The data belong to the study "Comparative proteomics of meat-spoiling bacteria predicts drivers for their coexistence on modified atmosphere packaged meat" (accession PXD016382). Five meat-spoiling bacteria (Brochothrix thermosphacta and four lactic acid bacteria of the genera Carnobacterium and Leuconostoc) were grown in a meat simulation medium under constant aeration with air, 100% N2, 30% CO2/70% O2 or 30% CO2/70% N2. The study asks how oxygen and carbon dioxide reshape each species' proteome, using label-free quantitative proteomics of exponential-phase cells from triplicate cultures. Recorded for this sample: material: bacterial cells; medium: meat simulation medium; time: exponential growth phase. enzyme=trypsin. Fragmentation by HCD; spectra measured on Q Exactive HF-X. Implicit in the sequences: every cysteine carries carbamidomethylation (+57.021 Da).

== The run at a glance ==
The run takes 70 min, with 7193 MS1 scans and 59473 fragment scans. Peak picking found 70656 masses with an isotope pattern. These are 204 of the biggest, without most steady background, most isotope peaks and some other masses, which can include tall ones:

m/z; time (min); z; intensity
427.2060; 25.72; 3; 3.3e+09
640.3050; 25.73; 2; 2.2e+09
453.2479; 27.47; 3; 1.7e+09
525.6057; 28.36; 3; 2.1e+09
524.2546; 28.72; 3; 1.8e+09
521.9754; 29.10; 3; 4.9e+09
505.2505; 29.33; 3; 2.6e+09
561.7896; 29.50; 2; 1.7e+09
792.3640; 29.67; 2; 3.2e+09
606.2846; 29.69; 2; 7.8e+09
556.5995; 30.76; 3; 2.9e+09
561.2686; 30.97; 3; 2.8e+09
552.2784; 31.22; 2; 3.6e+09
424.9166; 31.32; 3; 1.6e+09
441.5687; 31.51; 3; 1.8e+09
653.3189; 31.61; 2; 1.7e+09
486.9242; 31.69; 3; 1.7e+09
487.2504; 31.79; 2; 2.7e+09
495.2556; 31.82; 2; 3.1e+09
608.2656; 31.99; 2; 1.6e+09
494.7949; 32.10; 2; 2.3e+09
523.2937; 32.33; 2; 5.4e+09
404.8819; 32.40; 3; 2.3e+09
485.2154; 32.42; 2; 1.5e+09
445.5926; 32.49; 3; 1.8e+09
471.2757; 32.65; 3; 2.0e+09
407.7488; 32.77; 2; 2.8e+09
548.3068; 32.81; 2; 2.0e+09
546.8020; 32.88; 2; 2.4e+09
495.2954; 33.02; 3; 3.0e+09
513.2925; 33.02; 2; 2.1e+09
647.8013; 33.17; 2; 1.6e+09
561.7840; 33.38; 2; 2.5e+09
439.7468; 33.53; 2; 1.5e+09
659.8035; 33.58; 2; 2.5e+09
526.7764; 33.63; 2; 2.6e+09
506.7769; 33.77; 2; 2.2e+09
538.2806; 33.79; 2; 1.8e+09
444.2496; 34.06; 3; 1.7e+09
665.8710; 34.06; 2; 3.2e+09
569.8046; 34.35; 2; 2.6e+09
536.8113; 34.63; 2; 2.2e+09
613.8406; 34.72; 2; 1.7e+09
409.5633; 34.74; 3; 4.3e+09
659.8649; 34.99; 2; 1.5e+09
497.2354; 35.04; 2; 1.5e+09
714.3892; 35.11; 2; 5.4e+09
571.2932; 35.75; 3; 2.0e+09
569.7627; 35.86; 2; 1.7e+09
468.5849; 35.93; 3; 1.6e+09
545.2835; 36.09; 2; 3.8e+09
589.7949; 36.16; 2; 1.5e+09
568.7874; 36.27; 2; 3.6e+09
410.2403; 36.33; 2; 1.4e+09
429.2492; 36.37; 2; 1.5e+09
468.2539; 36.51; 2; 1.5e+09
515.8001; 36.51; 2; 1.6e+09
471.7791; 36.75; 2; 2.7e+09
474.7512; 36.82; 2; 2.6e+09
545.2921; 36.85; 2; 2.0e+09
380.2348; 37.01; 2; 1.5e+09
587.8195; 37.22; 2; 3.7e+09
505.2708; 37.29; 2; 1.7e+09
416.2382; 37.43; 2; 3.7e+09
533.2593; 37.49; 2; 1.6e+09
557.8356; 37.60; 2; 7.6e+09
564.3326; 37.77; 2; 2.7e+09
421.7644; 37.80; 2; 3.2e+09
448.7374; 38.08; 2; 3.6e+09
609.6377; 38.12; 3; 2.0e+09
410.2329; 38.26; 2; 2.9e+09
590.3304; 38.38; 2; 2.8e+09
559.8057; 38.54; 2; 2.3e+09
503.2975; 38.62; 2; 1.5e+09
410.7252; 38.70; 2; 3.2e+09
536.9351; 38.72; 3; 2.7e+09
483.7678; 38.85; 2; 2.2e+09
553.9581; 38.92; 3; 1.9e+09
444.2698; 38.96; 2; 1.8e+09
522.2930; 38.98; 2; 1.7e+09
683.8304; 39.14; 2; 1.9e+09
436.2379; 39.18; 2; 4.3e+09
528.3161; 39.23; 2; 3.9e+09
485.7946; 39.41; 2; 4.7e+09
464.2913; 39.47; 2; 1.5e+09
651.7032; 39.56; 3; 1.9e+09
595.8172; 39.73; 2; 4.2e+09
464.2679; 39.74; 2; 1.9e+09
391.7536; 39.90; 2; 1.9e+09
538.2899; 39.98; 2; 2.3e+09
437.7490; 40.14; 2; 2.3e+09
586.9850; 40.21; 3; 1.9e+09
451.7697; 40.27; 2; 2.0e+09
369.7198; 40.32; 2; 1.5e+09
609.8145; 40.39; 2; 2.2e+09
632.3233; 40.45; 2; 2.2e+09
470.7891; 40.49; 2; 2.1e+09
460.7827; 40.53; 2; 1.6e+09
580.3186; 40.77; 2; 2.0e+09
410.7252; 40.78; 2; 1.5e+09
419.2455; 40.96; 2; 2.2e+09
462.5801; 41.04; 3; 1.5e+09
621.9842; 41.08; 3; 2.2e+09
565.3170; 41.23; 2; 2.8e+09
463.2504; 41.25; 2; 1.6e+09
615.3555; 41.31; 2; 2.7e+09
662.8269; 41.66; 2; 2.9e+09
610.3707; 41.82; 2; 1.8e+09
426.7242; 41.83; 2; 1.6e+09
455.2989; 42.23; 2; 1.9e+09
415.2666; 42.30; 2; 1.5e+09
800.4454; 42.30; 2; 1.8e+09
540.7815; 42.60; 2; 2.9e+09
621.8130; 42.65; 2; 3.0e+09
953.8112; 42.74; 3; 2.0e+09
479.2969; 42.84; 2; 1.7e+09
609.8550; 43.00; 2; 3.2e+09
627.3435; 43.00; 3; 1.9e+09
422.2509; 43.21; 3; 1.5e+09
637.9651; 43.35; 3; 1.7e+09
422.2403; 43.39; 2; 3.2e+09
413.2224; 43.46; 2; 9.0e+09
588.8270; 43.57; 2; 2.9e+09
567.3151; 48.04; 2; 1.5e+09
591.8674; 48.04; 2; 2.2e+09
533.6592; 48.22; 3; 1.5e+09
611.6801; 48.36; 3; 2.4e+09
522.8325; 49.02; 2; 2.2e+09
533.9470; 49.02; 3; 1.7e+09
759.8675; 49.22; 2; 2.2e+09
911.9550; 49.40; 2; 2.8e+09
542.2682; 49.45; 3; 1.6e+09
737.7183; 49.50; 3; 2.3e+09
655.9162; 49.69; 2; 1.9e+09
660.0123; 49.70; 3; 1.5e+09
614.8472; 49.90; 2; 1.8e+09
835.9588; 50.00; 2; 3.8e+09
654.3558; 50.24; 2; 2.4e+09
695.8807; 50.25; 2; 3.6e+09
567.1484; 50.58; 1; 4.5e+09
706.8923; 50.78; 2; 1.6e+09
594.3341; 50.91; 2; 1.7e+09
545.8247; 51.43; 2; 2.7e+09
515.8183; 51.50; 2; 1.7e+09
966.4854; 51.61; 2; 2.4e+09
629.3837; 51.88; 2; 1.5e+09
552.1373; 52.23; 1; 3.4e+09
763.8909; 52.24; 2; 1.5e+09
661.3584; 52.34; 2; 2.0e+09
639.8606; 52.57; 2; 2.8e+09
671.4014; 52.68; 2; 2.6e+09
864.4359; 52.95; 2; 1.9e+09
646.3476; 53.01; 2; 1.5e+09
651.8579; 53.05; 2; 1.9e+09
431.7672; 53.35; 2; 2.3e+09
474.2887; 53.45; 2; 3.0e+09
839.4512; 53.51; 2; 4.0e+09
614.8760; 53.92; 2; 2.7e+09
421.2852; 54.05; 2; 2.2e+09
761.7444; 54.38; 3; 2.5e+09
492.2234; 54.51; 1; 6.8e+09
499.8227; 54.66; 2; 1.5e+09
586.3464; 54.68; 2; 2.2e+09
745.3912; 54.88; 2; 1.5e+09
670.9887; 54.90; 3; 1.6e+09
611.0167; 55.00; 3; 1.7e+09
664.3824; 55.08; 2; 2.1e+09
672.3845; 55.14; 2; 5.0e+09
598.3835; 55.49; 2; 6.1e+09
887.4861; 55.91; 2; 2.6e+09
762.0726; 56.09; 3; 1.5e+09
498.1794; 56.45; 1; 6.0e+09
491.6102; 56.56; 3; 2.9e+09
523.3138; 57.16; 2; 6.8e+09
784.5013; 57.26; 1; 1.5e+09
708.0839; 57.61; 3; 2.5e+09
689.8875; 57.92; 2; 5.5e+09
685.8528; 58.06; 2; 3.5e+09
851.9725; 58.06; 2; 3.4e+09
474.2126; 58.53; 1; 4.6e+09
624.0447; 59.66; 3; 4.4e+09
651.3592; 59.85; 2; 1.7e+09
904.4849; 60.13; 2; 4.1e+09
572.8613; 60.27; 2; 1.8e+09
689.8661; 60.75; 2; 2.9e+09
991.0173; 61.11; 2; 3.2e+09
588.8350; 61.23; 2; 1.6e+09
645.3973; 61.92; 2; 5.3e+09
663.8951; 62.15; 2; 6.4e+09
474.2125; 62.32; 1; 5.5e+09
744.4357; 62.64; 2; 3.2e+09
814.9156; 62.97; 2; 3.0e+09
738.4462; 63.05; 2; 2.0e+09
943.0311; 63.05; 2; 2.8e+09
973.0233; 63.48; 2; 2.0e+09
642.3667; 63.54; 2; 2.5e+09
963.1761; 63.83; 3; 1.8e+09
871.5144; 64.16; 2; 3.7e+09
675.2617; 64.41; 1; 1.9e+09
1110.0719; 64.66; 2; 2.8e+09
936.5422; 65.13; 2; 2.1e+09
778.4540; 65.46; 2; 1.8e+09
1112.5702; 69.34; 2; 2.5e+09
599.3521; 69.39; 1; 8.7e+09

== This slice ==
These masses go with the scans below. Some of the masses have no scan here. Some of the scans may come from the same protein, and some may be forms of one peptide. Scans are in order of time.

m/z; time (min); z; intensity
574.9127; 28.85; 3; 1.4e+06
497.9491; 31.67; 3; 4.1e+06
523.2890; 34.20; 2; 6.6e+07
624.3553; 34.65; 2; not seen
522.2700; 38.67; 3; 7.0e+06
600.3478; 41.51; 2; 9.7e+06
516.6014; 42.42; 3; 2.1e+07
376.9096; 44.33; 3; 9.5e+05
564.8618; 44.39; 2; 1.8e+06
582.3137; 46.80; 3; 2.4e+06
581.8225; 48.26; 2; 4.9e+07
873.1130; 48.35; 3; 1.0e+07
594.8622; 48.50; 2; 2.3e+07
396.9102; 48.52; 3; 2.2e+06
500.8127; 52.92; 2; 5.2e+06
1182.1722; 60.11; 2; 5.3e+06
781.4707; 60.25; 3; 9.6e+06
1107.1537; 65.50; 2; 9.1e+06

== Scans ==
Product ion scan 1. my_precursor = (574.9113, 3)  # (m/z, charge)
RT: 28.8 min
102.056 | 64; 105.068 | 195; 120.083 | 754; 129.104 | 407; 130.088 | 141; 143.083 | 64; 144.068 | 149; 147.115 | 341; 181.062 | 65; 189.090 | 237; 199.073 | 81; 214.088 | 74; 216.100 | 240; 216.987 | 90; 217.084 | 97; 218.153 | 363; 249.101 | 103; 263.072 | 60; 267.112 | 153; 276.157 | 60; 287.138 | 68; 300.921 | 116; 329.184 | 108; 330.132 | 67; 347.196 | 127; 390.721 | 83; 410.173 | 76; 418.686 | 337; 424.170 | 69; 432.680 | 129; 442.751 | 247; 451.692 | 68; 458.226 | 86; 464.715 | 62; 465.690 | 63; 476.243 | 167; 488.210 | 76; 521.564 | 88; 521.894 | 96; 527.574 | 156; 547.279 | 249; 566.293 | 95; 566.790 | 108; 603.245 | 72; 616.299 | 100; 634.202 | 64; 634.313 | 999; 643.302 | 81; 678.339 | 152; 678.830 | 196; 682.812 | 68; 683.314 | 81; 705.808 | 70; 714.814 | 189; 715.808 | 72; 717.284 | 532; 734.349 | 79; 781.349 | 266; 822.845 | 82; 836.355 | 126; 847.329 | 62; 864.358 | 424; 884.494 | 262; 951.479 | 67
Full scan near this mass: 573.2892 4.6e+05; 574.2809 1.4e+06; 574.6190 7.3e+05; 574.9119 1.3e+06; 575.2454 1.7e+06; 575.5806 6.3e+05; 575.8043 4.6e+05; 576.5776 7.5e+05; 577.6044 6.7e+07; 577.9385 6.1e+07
Top candidate: no peptide assigned

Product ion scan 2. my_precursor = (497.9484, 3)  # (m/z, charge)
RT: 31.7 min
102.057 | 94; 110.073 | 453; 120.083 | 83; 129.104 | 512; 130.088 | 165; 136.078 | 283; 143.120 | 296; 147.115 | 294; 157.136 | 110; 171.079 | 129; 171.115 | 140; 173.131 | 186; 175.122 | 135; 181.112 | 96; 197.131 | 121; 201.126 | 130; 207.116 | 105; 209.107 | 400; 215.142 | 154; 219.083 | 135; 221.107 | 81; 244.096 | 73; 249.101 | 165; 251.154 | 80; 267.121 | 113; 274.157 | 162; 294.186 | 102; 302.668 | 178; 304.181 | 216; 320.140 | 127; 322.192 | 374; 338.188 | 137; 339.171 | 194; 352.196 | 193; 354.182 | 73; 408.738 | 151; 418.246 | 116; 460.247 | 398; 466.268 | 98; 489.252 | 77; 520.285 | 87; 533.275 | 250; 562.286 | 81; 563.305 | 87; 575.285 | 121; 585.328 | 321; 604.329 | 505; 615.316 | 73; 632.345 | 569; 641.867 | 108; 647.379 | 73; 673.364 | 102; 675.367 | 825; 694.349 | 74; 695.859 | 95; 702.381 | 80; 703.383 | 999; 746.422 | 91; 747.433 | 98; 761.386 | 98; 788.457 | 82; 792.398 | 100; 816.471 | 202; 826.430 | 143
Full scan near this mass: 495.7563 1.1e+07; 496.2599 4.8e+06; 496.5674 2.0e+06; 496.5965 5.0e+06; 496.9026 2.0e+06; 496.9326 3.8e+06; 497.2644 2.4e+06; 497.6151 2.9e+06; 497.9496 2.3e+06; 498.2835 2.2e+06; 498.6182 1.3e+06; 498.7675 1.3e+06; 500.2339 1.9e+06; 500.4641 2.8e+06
Top candidate: HAIPAGGALAVDRDK selected as M+1
Probability: 99%
Peak annotations: 147.115 is y1, 418.246 is y3, 533.275 is y4, 632.345 is y5, 703.383 is y6, 352.196 is y6 2+, 816.471 is y7, 408.738 is y7 2+, 585.328 is y12 2+, 641.867 is y13 2+, 209.107 is b2, 322.192 is b3, 274.157 is b6 2+, 604.329 is b7, 302.668 is b7 2+, 675.367 is b8, 338.188 is b8 2+, 788.457 is b9, 129.104 is y1-H2O, 130.088 is y1-NH3, 615.316 is y5-NH3, 304.181 is b3-H2O, 181.112 is a2, 143.120 is int AV-CO, 171.115 is int AV, 354.182 is int PAGGA, 110.073 is imm. H

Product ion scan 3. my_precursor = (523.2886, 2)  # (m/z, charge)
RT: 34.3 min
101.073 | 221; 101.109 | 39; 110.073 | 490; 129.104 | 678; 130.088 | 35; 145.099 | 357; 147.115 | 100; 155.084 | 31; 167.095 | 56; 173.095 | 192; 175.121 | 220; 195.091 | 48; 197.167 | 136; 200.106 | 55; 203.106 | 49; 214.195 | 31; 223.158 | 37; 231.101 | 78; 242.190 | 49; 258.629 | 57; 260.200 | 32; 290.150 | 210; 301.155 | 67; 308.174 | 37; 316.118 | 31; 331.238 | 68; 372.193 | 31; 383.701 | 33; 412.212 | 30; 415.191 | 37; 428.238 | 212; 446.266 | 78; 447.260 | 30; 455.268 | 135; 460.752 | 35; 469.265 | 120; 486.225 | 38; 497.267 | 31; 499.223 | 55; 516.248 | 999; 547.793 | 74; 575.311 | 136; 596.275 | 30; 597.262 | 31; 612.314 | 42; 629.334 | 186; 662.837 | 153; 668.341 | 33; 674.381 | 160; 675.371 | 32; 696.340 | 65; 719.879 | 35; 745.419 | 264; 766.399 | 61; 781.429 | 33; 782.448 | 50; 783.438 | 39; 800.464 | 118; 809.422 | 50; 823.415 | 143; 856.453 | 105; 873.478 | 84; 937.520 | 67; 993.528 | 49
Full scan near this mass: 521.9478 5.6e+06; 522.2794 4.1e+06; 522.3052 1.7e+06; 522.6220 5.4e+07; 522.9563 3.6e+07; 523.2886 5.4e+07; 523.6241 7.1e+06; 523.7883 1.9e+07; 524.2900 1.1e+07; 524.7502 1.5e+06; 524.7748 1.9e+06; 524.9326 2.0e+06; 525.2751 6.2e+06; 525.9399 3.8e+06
Top candidate: TAQAVEDAIK
Probability: 99%
Peak annotations: 147.115 is y1, 260.200 is y2, 331.238 is y3, 446.266 is y4, 575.311 is y5, 674.381 is y6, 745.419 is y7, 873.478 is y8, 173.095 is b2, 301.155 is b3, 372.193 is b4, 129.104 is y1-H2O, 130.088 is y1-NH3, 856.453 is y8-NH3, 428.238 is y8-H2O 2+, 155.084 is b2-H2O, 145.099 is a2, 316.118 is int EDA, 415.191 is int AVED, 101.073 is imm. Q, 101.109 is imm. K
Further peaks fit a co-eluting peptide: KITETGLGHIPEDR, charge 3, m/z 522.62; its peaks: 175.121 is y1, 242.190 is b2, 290.150 is y2, 516.248 is y4, 629.334 is y5, 766.399 is y6, 800.464 is b8, 823.415 is y7, 937.520 is b9, 993.528 is y9

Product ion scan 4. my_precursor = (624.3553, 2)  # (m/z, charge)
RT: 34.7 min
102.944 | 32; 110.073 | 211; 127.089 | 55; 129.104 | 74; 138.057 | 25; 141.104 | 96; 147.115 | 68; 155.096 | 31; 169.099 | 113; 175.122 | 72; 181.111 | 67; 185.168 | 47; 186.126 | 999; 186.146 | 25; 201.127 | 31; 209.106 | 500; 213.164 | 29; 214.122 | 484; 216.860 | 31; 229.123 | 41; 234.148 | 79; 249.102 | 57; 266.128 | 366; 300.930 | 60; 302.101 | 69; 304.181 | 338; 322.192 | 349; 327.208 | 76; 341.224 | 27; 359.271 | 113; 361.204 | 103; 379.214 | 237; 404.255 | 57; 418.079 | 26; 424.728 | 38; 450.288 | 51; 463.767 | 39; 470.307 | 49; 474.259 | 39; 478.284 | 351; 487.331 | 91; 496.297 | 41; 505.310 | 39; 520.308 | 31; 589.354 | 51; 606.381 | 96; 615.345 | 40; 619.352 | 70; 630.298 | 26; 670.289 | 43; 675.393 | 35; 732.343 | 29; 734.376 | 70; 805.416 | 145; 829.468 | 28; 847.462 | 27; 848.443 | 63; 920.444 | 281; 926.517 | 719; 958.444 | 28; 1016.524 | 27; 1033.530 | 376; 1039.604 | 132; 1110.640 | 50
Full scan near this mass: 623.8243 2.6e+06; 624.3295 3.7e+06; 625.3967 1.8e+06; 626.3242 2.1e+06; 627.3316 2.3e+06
Top candidate: HAIPAGGALAVDR
Probability: 80%
Peak annotations: 175.122 is y1, 829.468 is y9, 926.517 is y10, 463.767 is y10 2+, 1039.604 is y11, 520.308 is y11 2+, 1110.640 is y12, 209.106 is b2, 322.192 is b3, 304.181 is b3-H2O, 181.111 is a2, 615.345 is prec-H2O 2+, 110.073 is imm. H

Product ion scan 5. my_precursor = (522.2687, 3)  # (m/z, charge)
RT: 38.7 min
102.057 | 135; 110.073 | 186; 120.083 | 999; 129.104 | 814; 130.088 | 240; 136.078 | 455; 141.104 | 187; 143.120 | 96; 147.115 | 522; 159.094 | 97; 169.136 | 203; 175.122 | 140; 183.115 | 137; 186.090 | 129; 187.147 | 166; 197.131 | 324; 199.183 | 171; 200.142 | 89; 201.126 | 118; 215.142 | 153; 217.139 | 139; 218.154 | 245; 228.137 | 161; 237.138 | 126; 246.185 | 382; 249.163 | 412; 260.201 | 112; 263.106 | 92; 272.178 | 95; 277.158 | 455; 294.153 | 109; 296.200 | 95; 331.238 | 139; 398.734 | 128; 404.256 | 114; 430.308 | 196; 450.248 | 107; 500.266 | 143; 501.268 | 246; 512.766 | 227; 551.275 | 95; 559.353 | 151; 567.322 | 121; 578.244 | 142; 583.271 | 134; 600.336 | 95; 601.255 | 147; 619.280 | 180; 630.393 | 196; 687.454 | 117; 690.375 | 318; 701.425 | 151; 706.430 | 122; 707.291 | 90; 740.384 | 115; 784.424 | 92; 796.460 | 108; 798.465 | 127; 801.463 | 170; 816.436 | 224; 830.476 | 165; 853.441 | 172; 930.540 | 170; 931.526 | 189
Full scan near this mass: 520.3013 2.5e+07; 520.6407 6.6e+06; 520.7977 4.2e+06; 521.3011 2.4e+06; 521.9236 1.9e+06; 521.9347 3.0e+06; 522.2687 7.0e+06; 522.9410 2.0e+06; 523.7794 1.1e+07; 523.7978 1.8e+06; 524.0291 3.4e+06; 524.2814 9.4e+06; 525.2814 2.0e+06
Top candidate: IWVHNVSYDGVM[Oxidation]K selected as M+1
Probability: 25%
Competing matches: MMPWDFAAGQVLAK, 10%
Peak annotations, assuming the first: 147.115 is y1, 294.153 is y2, 583.271 is y10 2+, 500.266 is b8 2+, 130.088 is y1-NH3, 501.268 is y5-CH4SO, 272.178 is a2, 110.073 is imm. H, 136.078 is imm. Y, 159.094 is imm. W

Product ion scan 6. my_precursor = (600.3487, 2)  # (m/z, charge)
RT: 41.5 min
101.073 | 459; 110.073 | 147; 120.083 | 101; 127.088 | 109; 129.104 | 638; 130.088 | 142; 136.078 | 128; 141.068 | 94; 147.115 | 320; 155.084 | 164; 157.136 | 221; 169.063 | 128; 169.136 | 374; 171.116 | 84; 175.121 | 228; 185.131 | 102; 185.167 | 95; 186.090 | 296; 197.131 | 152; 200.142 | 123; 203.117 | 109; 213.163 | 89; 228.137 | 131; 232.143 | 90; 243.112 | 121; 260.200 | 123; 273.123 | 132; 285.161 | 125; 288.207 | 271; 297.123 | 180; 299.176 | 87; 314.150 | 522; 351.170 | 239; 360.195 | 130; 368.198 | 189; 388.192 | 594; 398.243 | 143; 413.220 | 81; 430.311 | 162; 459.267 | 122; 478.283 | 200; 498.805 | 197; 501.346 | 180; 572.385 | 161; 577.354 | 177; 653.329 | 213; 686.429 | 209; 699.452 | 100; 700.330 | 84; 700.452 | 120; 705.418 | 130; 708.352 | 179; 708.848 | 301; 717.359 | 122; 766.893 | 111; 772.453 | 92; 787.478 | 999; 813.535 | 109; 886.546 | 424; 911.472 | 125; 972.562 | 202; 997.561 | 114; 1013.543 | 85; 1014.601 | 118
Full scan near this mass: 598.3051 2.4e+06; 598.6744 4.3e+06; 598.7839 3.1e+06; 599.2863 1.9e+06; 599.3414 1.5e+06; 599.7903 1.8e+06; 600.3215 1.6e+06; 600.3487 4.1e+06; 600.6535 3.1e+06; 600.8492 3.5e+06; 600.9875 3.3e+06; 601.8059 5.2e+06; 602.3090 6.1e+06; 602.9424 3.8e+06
Top candidate: ANQVTNAAGLLK
Probability: 99%
Peak annotations: 147.115 is y1, 260.200 is y2, 430.311 is y4, 501.346 is y5, 572.385 is y6, 686.429 is y7, 787.478 is y8, 886.546 is y9, 1014.601 is y10, 186.090 is b2, 314.150 is b3, 413.220 is b4, 129.104 is y1-H2O, 130.088 is y1-NH3, 498.805 is y10-H2O 2+, 169.063 is b2-NH3, 297.123 is b3-NH3, 101.073 is imm. Q
Further peaks fit a co-eluting peptide: LGPVQYEGNHQVFVGR, charge 3, m/z 600.65; its peaks: 171.116 is b2, 175.121 is y1, 232.143 is y2, 478.283 is y4, 577.354 is y5, 705.418 is y6, 1013.543 is y9

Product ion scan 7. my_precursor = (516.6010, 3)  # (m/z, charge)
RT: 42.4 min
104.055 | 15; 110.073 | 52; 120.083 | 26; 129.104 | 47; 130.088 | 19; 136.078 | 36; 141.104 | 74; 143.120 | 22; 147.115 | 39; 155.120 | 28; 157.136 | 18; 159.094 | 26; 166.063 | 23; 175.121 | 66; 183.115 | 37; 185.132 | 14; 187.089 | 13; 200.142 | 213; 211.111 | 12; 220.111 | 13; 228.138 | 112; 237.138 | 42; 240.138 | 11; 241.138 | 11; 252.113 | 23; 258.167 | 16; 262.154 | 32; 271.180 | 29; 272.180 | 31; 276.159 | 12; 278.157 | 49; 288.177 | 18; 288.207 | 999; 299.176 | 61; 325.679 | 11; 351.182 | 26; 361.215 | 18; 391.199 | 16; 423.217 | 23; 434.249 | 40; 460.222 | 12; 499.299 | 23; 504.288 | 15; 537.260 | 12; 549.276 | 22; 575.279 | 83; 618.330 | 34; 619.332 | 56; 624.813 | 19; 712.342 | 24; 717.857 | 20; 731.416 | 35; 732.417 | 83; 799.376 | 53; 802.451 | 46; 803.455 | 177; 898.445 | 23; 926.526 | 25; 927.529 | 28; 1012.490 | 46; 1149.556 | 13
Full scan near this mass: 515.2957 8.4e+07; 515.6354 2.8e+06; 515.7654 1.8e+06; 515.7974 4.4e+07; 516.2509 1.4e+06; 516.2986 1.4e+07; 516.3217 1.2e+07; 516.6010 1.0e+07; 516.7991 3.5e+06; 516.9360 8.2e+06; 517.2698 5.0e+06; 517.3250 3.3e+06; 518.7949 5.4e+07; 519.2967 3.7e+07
Top candidate: IWVHNVSYDGVMK
Probability: 99%
Peak annotations: 147.115 is y1, 278.157 is y2, 434.249 is y4, 549.276 is y5, 712.342 is y6, 799.376 is y7, 898.445 is y8, 1012.490 is y9, 1149.556 is y10, 575.279 is y10 2+, 624.813 is y11 2+, 717.857 is y12 2+, 325.679 is b5 2+, 129.104 is y1-H2O, 130.088 is y1-NH3, 731.416 is b6-H2O, 272.180 is a2, 104.055 is imm. M, 110.073 is imm. H, 136.078 is imm. Y, 159.094 is imm. W
Further peaks fit a co-eluting peptide: NLALNIESR, charge 2, m/z 515.30; its peaks: 175.121 is y1, 228.138 is b2, 262.154 is y2, 299.176 is b3, 391.199 is y3, 504.288 is y4, 618.330 is y5, 802.451 is y7

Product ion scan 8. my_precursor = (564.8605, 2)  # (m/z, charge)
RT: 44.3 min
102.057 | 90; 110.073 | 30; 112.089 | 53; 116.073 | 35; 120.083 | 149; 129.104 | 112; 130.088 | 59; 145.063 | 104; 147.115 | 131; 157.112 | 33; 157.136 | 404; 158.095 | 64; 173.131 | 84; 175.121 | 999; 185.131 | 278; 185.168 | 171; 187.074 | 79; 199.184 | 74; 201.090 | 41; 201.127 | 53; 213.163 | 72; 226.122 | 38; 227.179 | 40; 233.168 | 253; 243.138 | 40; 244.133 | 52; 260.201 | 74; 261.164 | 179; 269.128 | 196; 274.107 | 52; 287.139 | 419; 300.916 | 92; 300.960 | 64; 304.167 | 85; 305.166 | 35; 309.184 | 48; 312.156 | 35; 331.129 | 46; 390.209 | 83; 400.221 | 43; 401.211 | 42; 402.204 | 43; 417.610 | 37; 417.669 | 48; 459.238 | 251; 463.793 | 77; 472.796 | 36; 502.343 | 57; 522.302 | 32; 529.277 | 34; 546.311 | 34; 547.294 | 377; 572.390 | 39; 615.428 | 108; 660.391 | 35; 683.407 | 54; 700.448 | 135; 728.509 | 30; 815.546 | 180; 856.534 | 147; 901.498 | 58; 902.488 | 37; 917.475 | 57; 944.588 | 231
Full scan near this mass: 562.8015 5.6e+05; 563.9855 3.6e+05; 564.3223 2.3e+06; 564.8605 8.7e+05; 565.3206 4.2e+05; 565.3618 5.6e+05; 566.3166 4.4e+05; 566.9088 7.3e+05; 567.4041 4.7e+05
Top candidate: ALESILNLKK
Probability: 98%
Peak annotations: 147.115 is y1, 502.343 is y4, 615.428 is y5, 728.509 is y6, 815.546 is y7, 944.588 is y8, 472.796 is y8 2+, 185.131 is b2, 401.211 is b4, 129.104 is y1-H2O, 130.088 is y1-NH3, 463.793 is y8-H2O 2+, 157.136 is a2, 102.057 is imm. E

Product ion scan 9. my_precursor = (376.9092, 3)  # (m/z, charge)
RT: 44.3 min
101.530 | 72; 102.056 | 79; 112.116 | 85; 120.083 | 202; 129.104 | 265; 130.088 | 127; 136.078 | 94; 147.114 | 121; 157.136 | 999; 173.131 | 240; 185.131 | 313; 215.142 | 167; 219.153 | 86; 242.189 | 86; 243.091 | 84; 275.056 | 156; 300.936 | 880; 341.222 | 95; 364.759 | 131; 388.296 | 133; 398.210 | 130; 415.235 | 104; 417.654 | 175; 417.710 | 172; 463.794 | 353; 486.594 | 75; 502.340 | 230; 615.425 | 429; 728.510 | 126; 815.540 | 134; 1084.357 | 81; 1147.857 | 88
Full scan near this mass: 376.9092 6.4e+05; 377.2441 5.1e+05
The same neutral mass as scan 8, at another charge and at about the same time. Recurring here: that scan's b2, y1, y4, y5, y6 and y7.
Top candidate: ALESILNLKK
Probability: 99%
Peak annotations: 147.114 is y1, 388.296 is y3, 502.340 is y4, 615.425 is y5, 728.510 is y6, 364.759 is y6 2+, 815.540 is y7, 185.131 is b2, 129.104 is y1-H2O, 130.088 is y1-NH3, 463.794 is y8-H2O 2+, 157.136 is a2, 242.189 is int LK, 341.222 is int ILN, 102.056 is imm. E

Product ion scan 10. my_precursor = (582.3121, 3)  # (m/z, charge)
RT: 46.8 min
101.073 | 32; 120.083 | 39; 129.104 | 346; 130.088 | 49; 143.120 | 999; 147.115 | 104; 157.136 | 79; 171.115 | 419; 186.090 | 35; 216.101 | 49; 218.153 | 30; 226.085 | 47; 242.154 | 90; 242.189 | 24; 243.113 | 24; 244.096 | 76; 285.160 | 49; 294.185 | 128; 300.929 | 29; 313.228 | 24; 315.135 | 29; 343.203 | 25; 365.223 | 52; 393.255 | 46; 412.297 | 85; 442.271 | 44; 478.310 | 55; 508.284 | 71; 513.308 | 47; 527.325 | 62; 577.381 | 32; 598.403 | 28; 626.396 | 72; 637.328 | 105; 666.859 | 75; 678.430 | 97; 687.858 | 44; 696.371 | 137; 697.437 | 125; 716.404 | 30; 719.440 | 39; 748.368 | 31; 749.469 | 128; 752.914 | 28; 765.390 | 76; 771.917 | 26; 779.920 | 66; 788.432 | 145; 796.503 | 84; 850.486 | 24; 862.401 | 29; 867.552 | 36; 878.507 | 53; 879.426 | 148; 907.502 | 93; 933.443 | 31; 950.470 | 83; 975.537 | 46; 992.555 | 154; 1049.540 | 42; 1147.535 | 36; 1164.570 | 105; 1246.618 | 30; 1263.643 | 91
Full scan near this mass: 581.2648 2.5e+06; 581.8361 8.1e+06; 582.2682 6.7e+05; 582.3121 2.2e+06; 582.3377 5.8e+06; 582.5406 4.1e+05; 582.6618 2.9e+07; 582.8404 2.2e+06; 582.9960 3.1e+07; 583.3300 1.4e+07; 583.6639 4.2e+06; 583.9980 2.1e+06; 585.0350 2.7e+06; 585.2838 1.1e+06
Top candidate: ANQVTNAAGLLKEEMR
Probability: 60%
Peak annotations: 975.537 is y8, 666.859 is y12 2+, 186.090 is b2

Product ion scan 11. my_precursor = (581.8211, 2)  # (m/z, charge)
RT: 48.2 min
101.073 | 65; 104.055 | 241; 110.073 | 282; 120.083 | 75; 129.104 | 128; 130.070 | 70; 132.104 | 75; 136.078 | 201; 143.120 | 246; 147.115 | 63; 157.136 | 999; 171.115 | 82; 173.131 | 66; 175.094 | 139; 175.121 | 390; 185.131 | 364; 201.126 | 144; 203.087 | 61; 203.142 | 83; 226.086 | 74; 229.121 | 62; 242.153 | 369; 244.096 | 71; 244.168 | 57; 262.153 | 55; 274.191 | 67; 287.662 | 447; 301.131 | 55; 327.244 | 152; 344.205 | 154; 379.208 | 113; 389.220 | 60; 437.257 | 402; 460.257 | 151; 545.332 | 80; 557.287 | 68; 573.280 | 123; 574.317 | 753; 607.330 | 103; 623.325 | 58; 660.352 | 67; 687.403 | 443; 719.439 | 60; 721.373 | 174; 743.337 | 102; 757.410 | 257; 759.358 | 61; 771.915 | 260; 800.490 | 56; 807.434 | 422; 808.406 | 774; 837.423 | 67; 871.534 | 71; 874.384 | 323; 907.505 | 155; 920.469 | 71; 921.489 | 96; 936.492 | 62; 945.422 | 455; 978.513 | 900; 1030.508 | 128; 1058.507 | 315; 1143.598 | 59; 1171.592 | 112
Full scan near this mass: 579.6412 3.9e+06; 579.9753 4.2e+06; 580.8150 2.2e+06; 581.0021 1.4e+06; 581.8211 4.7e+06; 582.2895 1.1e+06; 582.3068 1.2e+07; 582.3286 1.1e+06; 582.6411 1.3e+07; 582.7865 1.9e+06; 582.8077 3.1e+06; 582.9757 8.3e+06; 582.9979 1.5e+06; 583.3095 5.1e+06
Top candidate: AIGISNFAVDR
Probability: 99%
Peak annotations: 175.121 is y1, 389.220 is y3, 460.257 is y4, 607.330 is y5, 721.373 is y6, 808.406 is y7, 921.489 is y8, 978.513 is y9, 185.131 is b2, 242.153 is b3, 157.136 is a2, 120.083 is imm. F
Further peaks fit a co-eluting peptide: MAGDRLDDAIIHYVR, charge 3, m/z 582.31; its peaks: 203.087 is b2, 274.191 is y2, 437.257 is y3, 574.317 is y4, 687.403 is y5, 759.358 is b7, 800.490 is y6, 874.384 is b8, 945.422 is b9, 1058.507 is b10, 1171.592 is b11

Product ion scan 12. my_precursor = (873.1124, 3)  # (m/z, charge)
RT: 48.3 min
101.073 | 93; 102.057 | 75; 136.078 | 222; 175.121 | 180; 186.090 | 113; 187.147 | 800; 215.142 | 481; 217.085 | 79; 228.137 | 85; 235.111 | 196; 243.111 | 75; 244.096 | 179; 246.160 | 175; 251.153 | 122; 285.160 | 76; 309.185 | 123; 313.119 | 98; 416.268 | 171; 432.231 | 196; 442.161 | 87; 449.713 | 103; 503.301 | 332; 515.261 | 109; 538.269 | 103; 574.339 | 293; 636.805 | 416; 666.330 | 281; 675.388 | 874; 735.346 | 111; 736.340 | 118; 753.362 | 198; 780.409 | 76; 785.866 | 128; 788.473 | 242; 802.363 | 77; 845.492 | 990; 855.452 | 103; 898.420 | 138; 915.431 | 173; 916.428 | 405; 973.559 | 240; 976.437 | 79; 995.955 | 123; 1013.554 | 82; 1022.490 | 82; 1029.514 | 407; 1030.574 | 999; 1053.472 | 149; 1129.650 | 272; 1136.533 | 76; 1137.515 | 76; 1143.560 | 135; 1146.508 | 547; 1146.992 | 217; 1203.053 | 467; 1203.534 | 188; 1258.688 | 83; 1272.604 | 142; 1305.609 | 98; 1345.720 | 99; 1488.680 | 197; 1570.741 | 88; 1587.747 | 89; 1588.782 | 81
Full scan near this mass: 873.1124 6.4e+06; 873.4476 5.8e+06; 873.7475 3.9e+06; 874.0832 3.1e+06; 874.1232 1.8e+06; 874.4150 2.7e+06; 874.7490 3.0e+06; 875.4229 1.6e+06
Top candidate: HIDTAQSYLNESEVGQGITASGIAR
Probability: 99%
Peak annotations: 175.121 is y1, 246.160 is y2, 416.268 is y4, 503.301 is y5, 574.339 is y6, 675.388 is y7, 788.473 is y8, 845.492 is y9, 973.559 is y10, 1030.574 is y11, 1129.650 is y12, 1258.688 is y13, 1345.720 is y14, 251.153 is b2, 538.269 is b5, 666.330 is b6, 753.362 is b7, 916.428 is b8, 1029.514 is b9, 515.261 is b9 2+, 1143.560 is b10, 1272.604 is b11, 636.805 is b11 2+, 1488.680 is b13, 1587.747 is b14, 915.431 is b17 2+, 1022.490 is b19 2+, 1013.554 is y11-NH3, 735.346 is b7-H2O, 736.340 is b7-NH3, 898.420 is b8-H2O, 449.713 is b8-H2O 2+, 785.866 is b14-NH3 2+, 186.090 is int GQ, 187.147 is int IT-CO, 215.142 is int IT, 217.085 is int DT, 228.137 is int LN, 243.111 is int GQG, 244.096 is int NE, 285.160 is int VGQ, 101.073 is imm. Q, 102.057 is imm. E, 136.078 is imm. Y

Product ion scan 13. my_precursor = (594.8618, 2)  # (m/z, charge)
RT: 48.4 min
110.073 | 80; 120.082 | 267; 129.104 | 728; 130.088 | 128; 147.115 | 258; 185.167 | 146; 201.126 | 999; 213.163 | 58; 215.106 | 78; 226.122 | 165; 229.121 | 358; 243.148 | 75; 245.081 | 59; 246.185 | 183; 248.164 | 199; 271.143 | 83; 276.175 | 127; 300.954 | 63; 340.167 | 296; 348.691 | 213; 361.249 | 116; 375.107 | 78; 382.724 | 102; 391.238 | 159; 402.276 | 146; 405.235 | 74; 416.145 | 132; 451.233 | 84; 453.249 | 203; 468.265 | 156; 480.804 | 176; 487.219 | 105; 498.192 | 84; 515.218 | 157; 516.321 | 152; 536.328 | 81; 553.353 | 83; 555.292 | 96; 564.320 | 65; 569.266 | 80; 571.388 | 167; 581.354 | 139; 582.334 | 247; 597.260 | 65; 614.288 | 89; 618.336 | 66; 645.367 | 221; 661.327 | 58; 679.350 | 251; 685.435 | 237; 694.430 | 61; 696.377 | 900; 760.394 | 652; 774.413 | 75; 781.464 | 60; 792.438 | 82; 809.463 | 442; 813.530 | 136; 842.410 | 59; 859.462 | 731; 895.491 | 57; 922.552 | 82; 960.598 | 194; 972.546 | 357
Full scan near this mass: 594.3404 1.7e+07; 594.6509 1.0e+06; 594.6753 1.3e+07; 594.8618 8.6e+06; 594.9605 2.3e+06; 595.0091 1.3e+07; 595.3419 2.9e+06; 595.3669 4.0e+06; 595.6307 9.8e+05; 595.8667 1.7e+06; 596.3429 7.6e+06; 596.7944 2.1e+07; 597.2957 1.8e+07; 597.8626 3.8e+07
Top candidate: DIFKNPILTK
Probability: 99%
Peak annotations: 147.115 is y1, 248.164 is y2, 361.249 is y3, 571.388 is y5, 685.435 is y6, 813.530 is y7, 960.598 is y8, 480.804 is y8 2+, 229.121 is b2, 618.336 is b5, 129.104 is y1-H2O, 130.088 is y1-NH3, 201.126 is a2, 120.082 is imm. F
Further peaks fit a co-eluting peptide: DLKPQNILVDENGVVK, charge 3, m/z 594.34; its peaks: 246.185 is y2, 402.276 is y4, 516.321 is y5, 582.334 is b5, 645.367 is y6, 696.377 is b6, 760.394 is y7, 809.463 is b7, 859.462 is y8, 922.552 is b8, 972.546 is y9

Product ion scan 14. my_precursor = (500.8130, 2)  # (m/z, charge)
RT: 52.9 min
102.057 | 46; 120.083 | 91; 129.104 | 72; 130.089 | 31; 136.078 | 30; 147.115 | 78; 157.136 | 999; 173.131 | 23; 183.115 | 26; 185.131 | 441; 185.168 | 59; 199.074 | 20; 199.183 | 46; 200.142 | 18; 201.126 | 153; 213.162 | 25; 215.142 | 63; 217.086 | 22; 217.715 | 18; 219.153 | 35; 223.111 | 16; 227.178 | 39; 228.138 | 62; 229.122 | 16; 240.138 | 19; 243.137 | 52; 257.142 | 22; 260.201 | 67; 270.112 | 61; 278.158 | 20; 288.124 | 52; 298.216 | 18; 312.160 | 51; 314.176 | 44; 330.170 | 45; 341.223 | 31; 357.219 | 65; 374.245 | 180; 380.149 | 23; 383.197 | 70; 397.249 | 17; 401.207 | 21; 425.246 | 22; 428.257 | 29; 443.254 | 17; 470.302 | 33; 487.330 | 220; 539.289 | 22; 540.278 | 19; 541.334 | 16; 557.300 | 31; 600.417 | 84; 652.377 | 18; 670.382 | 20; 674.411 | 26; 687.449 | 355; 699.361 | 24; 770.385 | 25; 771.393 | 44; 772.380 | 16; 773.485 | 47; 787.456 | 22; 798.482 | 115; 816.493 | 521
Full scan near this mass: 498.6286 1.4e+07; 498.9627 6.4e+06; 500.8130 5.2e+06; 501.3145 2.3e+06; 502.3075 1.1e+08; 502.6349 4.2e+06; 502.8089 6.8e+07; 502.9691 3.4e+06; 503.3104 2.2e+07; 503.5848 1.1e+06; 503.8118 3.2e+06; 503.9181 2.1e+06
Against scan 9, the neutral mass is about 128.09 Da lighter. Shared peaks include scan 9's b2 and y1. Shifted by that mass: scan 9's y3 to 260.201 (y2 here), y4 to 374.245 (y3 here), y5 to 487.330 (y4 here), y6 to 600.417 (y5 here), y7 to 687.449 (y6 here).
Top candidate: ALESILNLK
Probability: 99%
Peak annotations: 147.115 is y1, 260.201 is y2, 374.245 is y3, 487.330 is y4, 600.417 is y5, 687.449 is y6, 816.493 is y7, 185.131 is b2, 314.176 is b3, 401.207 is b4, 129.104 is y1-H2O, 130.089 is y1-NH3, 357.219 is y3-NH3, 470.302 is y4-NH3, 798.482 is y7-H2O, 383.197 is b4-H2O, 157.136 is a2, 173.131 is int SI-CO, 183.115 is int SI-H2O, 199.074 is int ES-H2O, 199.183 is int IL-CO, 200.142 is int LN-CO, 201.126 is int SI, 215.142 is int LE-CO, 217.086 is int ES, 227.178 is int IL, 228.138 is int LN, 243.137 is int LE, 312.160 is int LES-H2O, 330.170 is int LES, 341.223 is int ILN, 428.257 is int SILN, 443.254 is int LESI, 102.057 is imm. E

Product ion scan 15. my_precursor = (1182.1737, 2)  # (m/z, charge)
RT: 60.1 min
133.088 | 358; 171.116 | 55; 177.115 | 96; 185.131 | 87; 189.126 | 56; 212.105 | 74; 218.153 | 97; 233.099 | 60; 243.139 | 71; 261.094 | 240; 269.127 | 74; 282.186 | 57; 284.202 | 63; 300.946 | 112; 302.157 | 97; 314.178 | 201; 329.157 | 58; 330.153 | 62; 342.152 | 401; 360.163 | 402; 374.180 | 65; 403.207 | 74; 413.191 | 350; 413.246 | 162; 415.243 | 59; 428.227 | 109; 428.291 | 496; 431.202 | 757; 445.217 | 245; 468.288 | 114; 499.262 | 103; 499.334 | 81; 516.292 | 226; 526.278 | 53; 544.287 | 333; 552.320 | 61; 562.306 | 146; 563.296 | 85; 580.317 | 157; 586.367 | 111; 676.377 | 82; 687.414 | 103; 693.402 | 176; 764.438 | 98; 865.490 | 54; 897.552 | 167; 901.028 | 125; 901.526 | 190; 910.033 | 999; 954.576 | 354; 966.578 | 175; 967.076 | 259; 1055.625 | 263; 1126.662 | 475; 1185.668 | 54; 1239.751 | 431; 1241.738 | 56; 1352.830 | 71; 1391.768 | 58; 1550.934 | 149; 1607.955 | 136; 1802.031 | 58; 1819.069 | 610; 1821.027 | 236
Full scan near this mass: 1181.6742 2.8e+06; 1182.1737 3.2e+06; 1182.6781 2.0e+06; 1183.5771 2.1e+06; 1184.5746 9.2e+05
Top candidate: EMVALPNGPTIIATGPLTSAPLAK selected as M+1
Probability: 99%
Peak annotations: 218.153 is y2, 428.291 is y4, 499.334 is y5, 586.367 is y6, 687.414 is y7, 897.552 is y9, 954.576 is y10, 1055.625 is y11, 1126.662 is y12, 1239.751 is y13, 1352.830 is y14, 1550.934 is y16, 1607.955 is y17, 1819.069 is y19, 910.033 is y19 2+, 966.578 is y20 2+, 261.094 is b2, 360.163 is b3, 431.202 is b4, 544.287 is b5, 1802.031 is y19-NH3, 901.028 is y19-H2O 2+, 901.526 is y19-NH3 2+, 342.152 is b3-H2O, 413.191 is b4-H2O, 526.278 is b5-H2O, 233.099 is a2, 403.207 is a4, 516.292 is a5, 171.116 is int VA, 185.131 is int AL, 212.105 is int PN, 269.127 is int PNG, 282.186 is int ALP, 284.202 is int VAL, 302.157 is int MVA, 415.243 is int MVAL, 580.317 is int PNGPTI, 967.076 is y20 2+ 13C

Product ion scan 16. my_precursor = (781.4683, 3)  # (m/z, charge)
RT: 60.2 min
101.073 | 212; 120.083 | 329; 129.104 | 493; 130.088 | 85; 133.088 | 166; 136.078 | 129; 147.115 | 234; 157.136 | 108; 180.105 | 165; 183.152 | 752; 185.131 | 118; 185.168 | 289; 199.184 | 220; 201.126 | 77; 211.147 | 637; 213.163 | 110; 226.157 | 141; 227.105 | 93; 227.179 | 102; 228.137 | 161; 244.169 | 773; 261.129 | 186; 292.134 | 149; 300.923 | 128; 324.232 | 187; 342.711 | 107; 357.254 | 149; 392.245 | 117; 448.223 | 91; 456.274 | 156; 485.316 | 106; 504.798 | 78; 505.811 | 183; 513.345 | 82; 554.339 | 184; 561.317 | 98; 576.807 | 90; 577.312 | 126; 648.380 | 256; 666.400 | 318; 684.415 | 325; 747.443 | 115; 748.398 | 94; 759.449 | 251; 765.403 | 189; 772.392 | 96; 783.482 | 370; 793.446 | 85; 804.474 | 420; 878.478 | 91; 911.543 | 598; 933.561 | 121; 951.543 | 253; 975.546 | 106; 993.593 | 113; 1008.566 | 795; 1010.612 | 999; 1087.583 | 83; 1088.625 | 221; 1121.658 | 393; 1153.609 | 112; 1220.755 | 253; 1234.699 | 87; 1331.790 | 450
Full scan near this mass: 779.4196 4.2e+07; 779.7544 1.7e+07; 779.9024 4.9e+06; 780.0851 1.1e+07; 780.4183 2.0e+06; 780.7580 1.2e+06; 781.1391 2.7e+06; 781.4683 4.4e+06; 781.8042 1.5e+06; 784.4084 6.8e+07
Top candidate: KVTLANGVQVPIIGFGVYQIPK selected as M+1
Probability: 99%
Peak annotations: 147.115 is y1, 244.169 is y2, 357.254 is y3, 485.316 is y4, 648.380 is y5, 747.443 is y6, 804.474 is y7, 951.543 is y8, 1008.566 is y9, 1121.658 is y10, 1331.790 is y12, 666.400 is y12 2+, 513.345 is b5, 684.415 is b7, 342.711 is b7 2+, 783.482 is b8, 392.245 is b8 2+, 911.543 is b9, 456.274 is b9 2+, 1010.612 is b10, 505.811 is b10 2+, 554.339 is b11 2+, 1220.755 is b12, 129.104 is y1-H2O, 130.088 is y1-NH3, 226.157 is y2-H2O, 211.147 is b2-NH3, 993.593 is b10-NH3, 157.136 is int LA-CO, 185.131 is int LA, 199.184 is int II-CO, 201.126 is int VT, 227.179 is int II, 228.137 is int VQ, 292.134 is int YQ, 324.232 is int PII, 448.223 is int GVYQ, 101.073 is imm. Q, 120.083 is imm. F, 136.078 is imm. Y

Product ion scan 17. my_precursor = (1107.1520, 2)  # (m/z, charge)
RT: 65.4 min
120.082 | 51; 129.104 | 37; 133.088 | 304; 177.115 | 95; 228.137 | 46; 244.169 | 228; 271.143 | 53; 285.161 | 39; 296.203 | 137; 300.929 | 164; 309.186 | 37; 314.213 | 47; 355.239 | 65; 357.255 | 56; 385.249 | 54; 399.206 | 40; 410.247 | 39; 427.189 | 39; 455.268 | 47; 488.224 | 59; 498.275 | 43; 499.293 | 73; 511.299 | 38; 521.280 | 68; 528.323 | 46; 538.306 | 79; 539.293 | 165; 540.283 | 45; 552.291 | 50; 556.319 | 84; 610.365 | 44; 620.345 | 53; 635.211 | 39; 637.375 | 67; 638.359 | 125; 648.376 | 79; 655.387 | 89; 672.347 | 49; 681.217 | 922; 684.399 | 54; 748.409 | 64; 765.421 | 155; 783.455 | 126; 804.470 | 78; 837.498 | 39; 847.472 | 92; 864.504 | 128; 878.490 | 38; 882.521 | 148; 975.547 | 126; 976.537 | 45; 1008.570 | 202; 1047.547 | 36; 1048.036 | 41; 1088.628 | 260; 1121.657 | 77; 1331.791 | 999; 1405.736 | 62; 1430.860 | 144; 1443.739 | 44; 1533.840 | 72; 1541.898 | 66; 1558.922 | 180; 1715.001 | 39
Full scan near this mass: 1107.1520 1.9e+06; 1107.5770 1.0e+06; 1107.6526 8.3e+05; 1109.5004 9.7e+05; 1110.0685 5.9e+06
Top candidate: VTLANGVQVPIIGFGVYQIPK
Probability: 99%
Peak annotations: 244.169 is y2, 357.255 is y3, 648.376 is y5, 804.470 is y7, 1008.570 is y9, 1121.657 is y10, 1331.791 is y12, 1430.860 is y13, 1558.922 is y14, 1715.001 is y16, 314.213 is b3, 385.249 is b4, 499.293 is b5, 556.319 is b6, 655.387 is b7, 783.455 is b8, 882.521 is b9, 129.104 is y1-H2O, 1541.898 is y14-NH3, 296.203 is b3-H2O, 538.306 is b6-H2O, 539.293 is b6-NH3, 637.375 is b7-H2O, 638.359 is b7-NH3, 864.504 is b9-H2O, 528.323 is a6, 228.137 is int VQ, 271.143 is int NGV, 285.161 is int GVQ, 399.206 is int NGVQ, 120.082 is imm. F

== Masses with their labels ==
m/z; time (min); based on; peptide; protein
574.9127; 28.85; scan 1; not assigned; -
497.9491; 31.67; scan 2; HAIPAGGALAVDRDK selected as M+1; trmFO
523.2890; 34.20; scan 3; TAQAVEDAIK; Aldo/keto reductase (A0A5F0MG25)
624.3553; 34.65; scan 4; HAIPAGGALAVDR (uncertain); trmFO, if the peptide is right
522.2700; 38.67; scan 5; IWVHNVSYDGVM[Oxidation]K selected as M+1 (only a guess); Aldo/keto reductase (A0A5F0MG25), if the peptide is right
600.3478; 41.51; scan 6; ANQVTNAAGLLK; trmFO
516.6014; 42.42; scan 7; IWVHNVSYDGVMK; Aldo/keto reductase (A0A5F0MG25)
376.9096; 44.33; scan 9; ALESILNLKK; trmFO
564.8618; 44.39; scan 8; ALESILNLKK; trmFO
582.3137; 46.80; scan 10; ANQVTNAAGLLKEEMR (uncertain); trmFO, if the peptide is right
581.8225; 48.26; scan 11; AIGISNFAVDR; Aldo/keto reductase (A0A5F0MG25)
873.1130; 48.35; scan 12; HIDTAQSYLNESEVGQGITASGIAR; Aldo/keto reductase (A0A5F0MG25)
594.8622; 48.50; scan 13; DIFKNPILTK; Aldo/keto reductase (A0A5F0MG25)
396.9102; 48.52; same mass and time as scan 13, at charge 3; DIFKNPILTK; Aldo/keto reductase (A0A5F0MG25)
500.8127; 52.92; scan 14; ALESILNLK; trmFO
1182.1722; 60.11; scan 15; EMVALPNGPTIIATGPLTSAPLAK selected as M+1; trmFO
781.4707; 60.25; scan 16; KVTLANGVQVPIIGFGVYQIPK selected as M+1; Aldo/keto reductase (A0A5F0MG25)
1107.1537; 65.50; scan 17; VTLANGVQVPIIGFGVYQIPK; Aldo/keto reductase (A0A5F0MG25)

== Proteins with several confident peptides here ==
- Scans 2, 6, 8, 9, 14 and 15: 5 peptides of Methylenetetrahydrofolate--tRNA-(uracil-5-)-methyltransferase TrmFO (trmFO, A0A7Z8CXJ0). These scans cover residues 60-71, 88-102, 123-146 and 425-434 of its 440 residues. Scans 4 and 10 may belong here too.
- Scans 3, 7, 11, 12, 13, 16 and 17: 7 peptides of Aldo/keto reductase (CKN69_04545, A0A5F0MG25). These scans cover residues 3-24, 27-36, 41-65, 74-86, 130-140 and 191-200 of its 283 residues. Scan 5 may belong here too.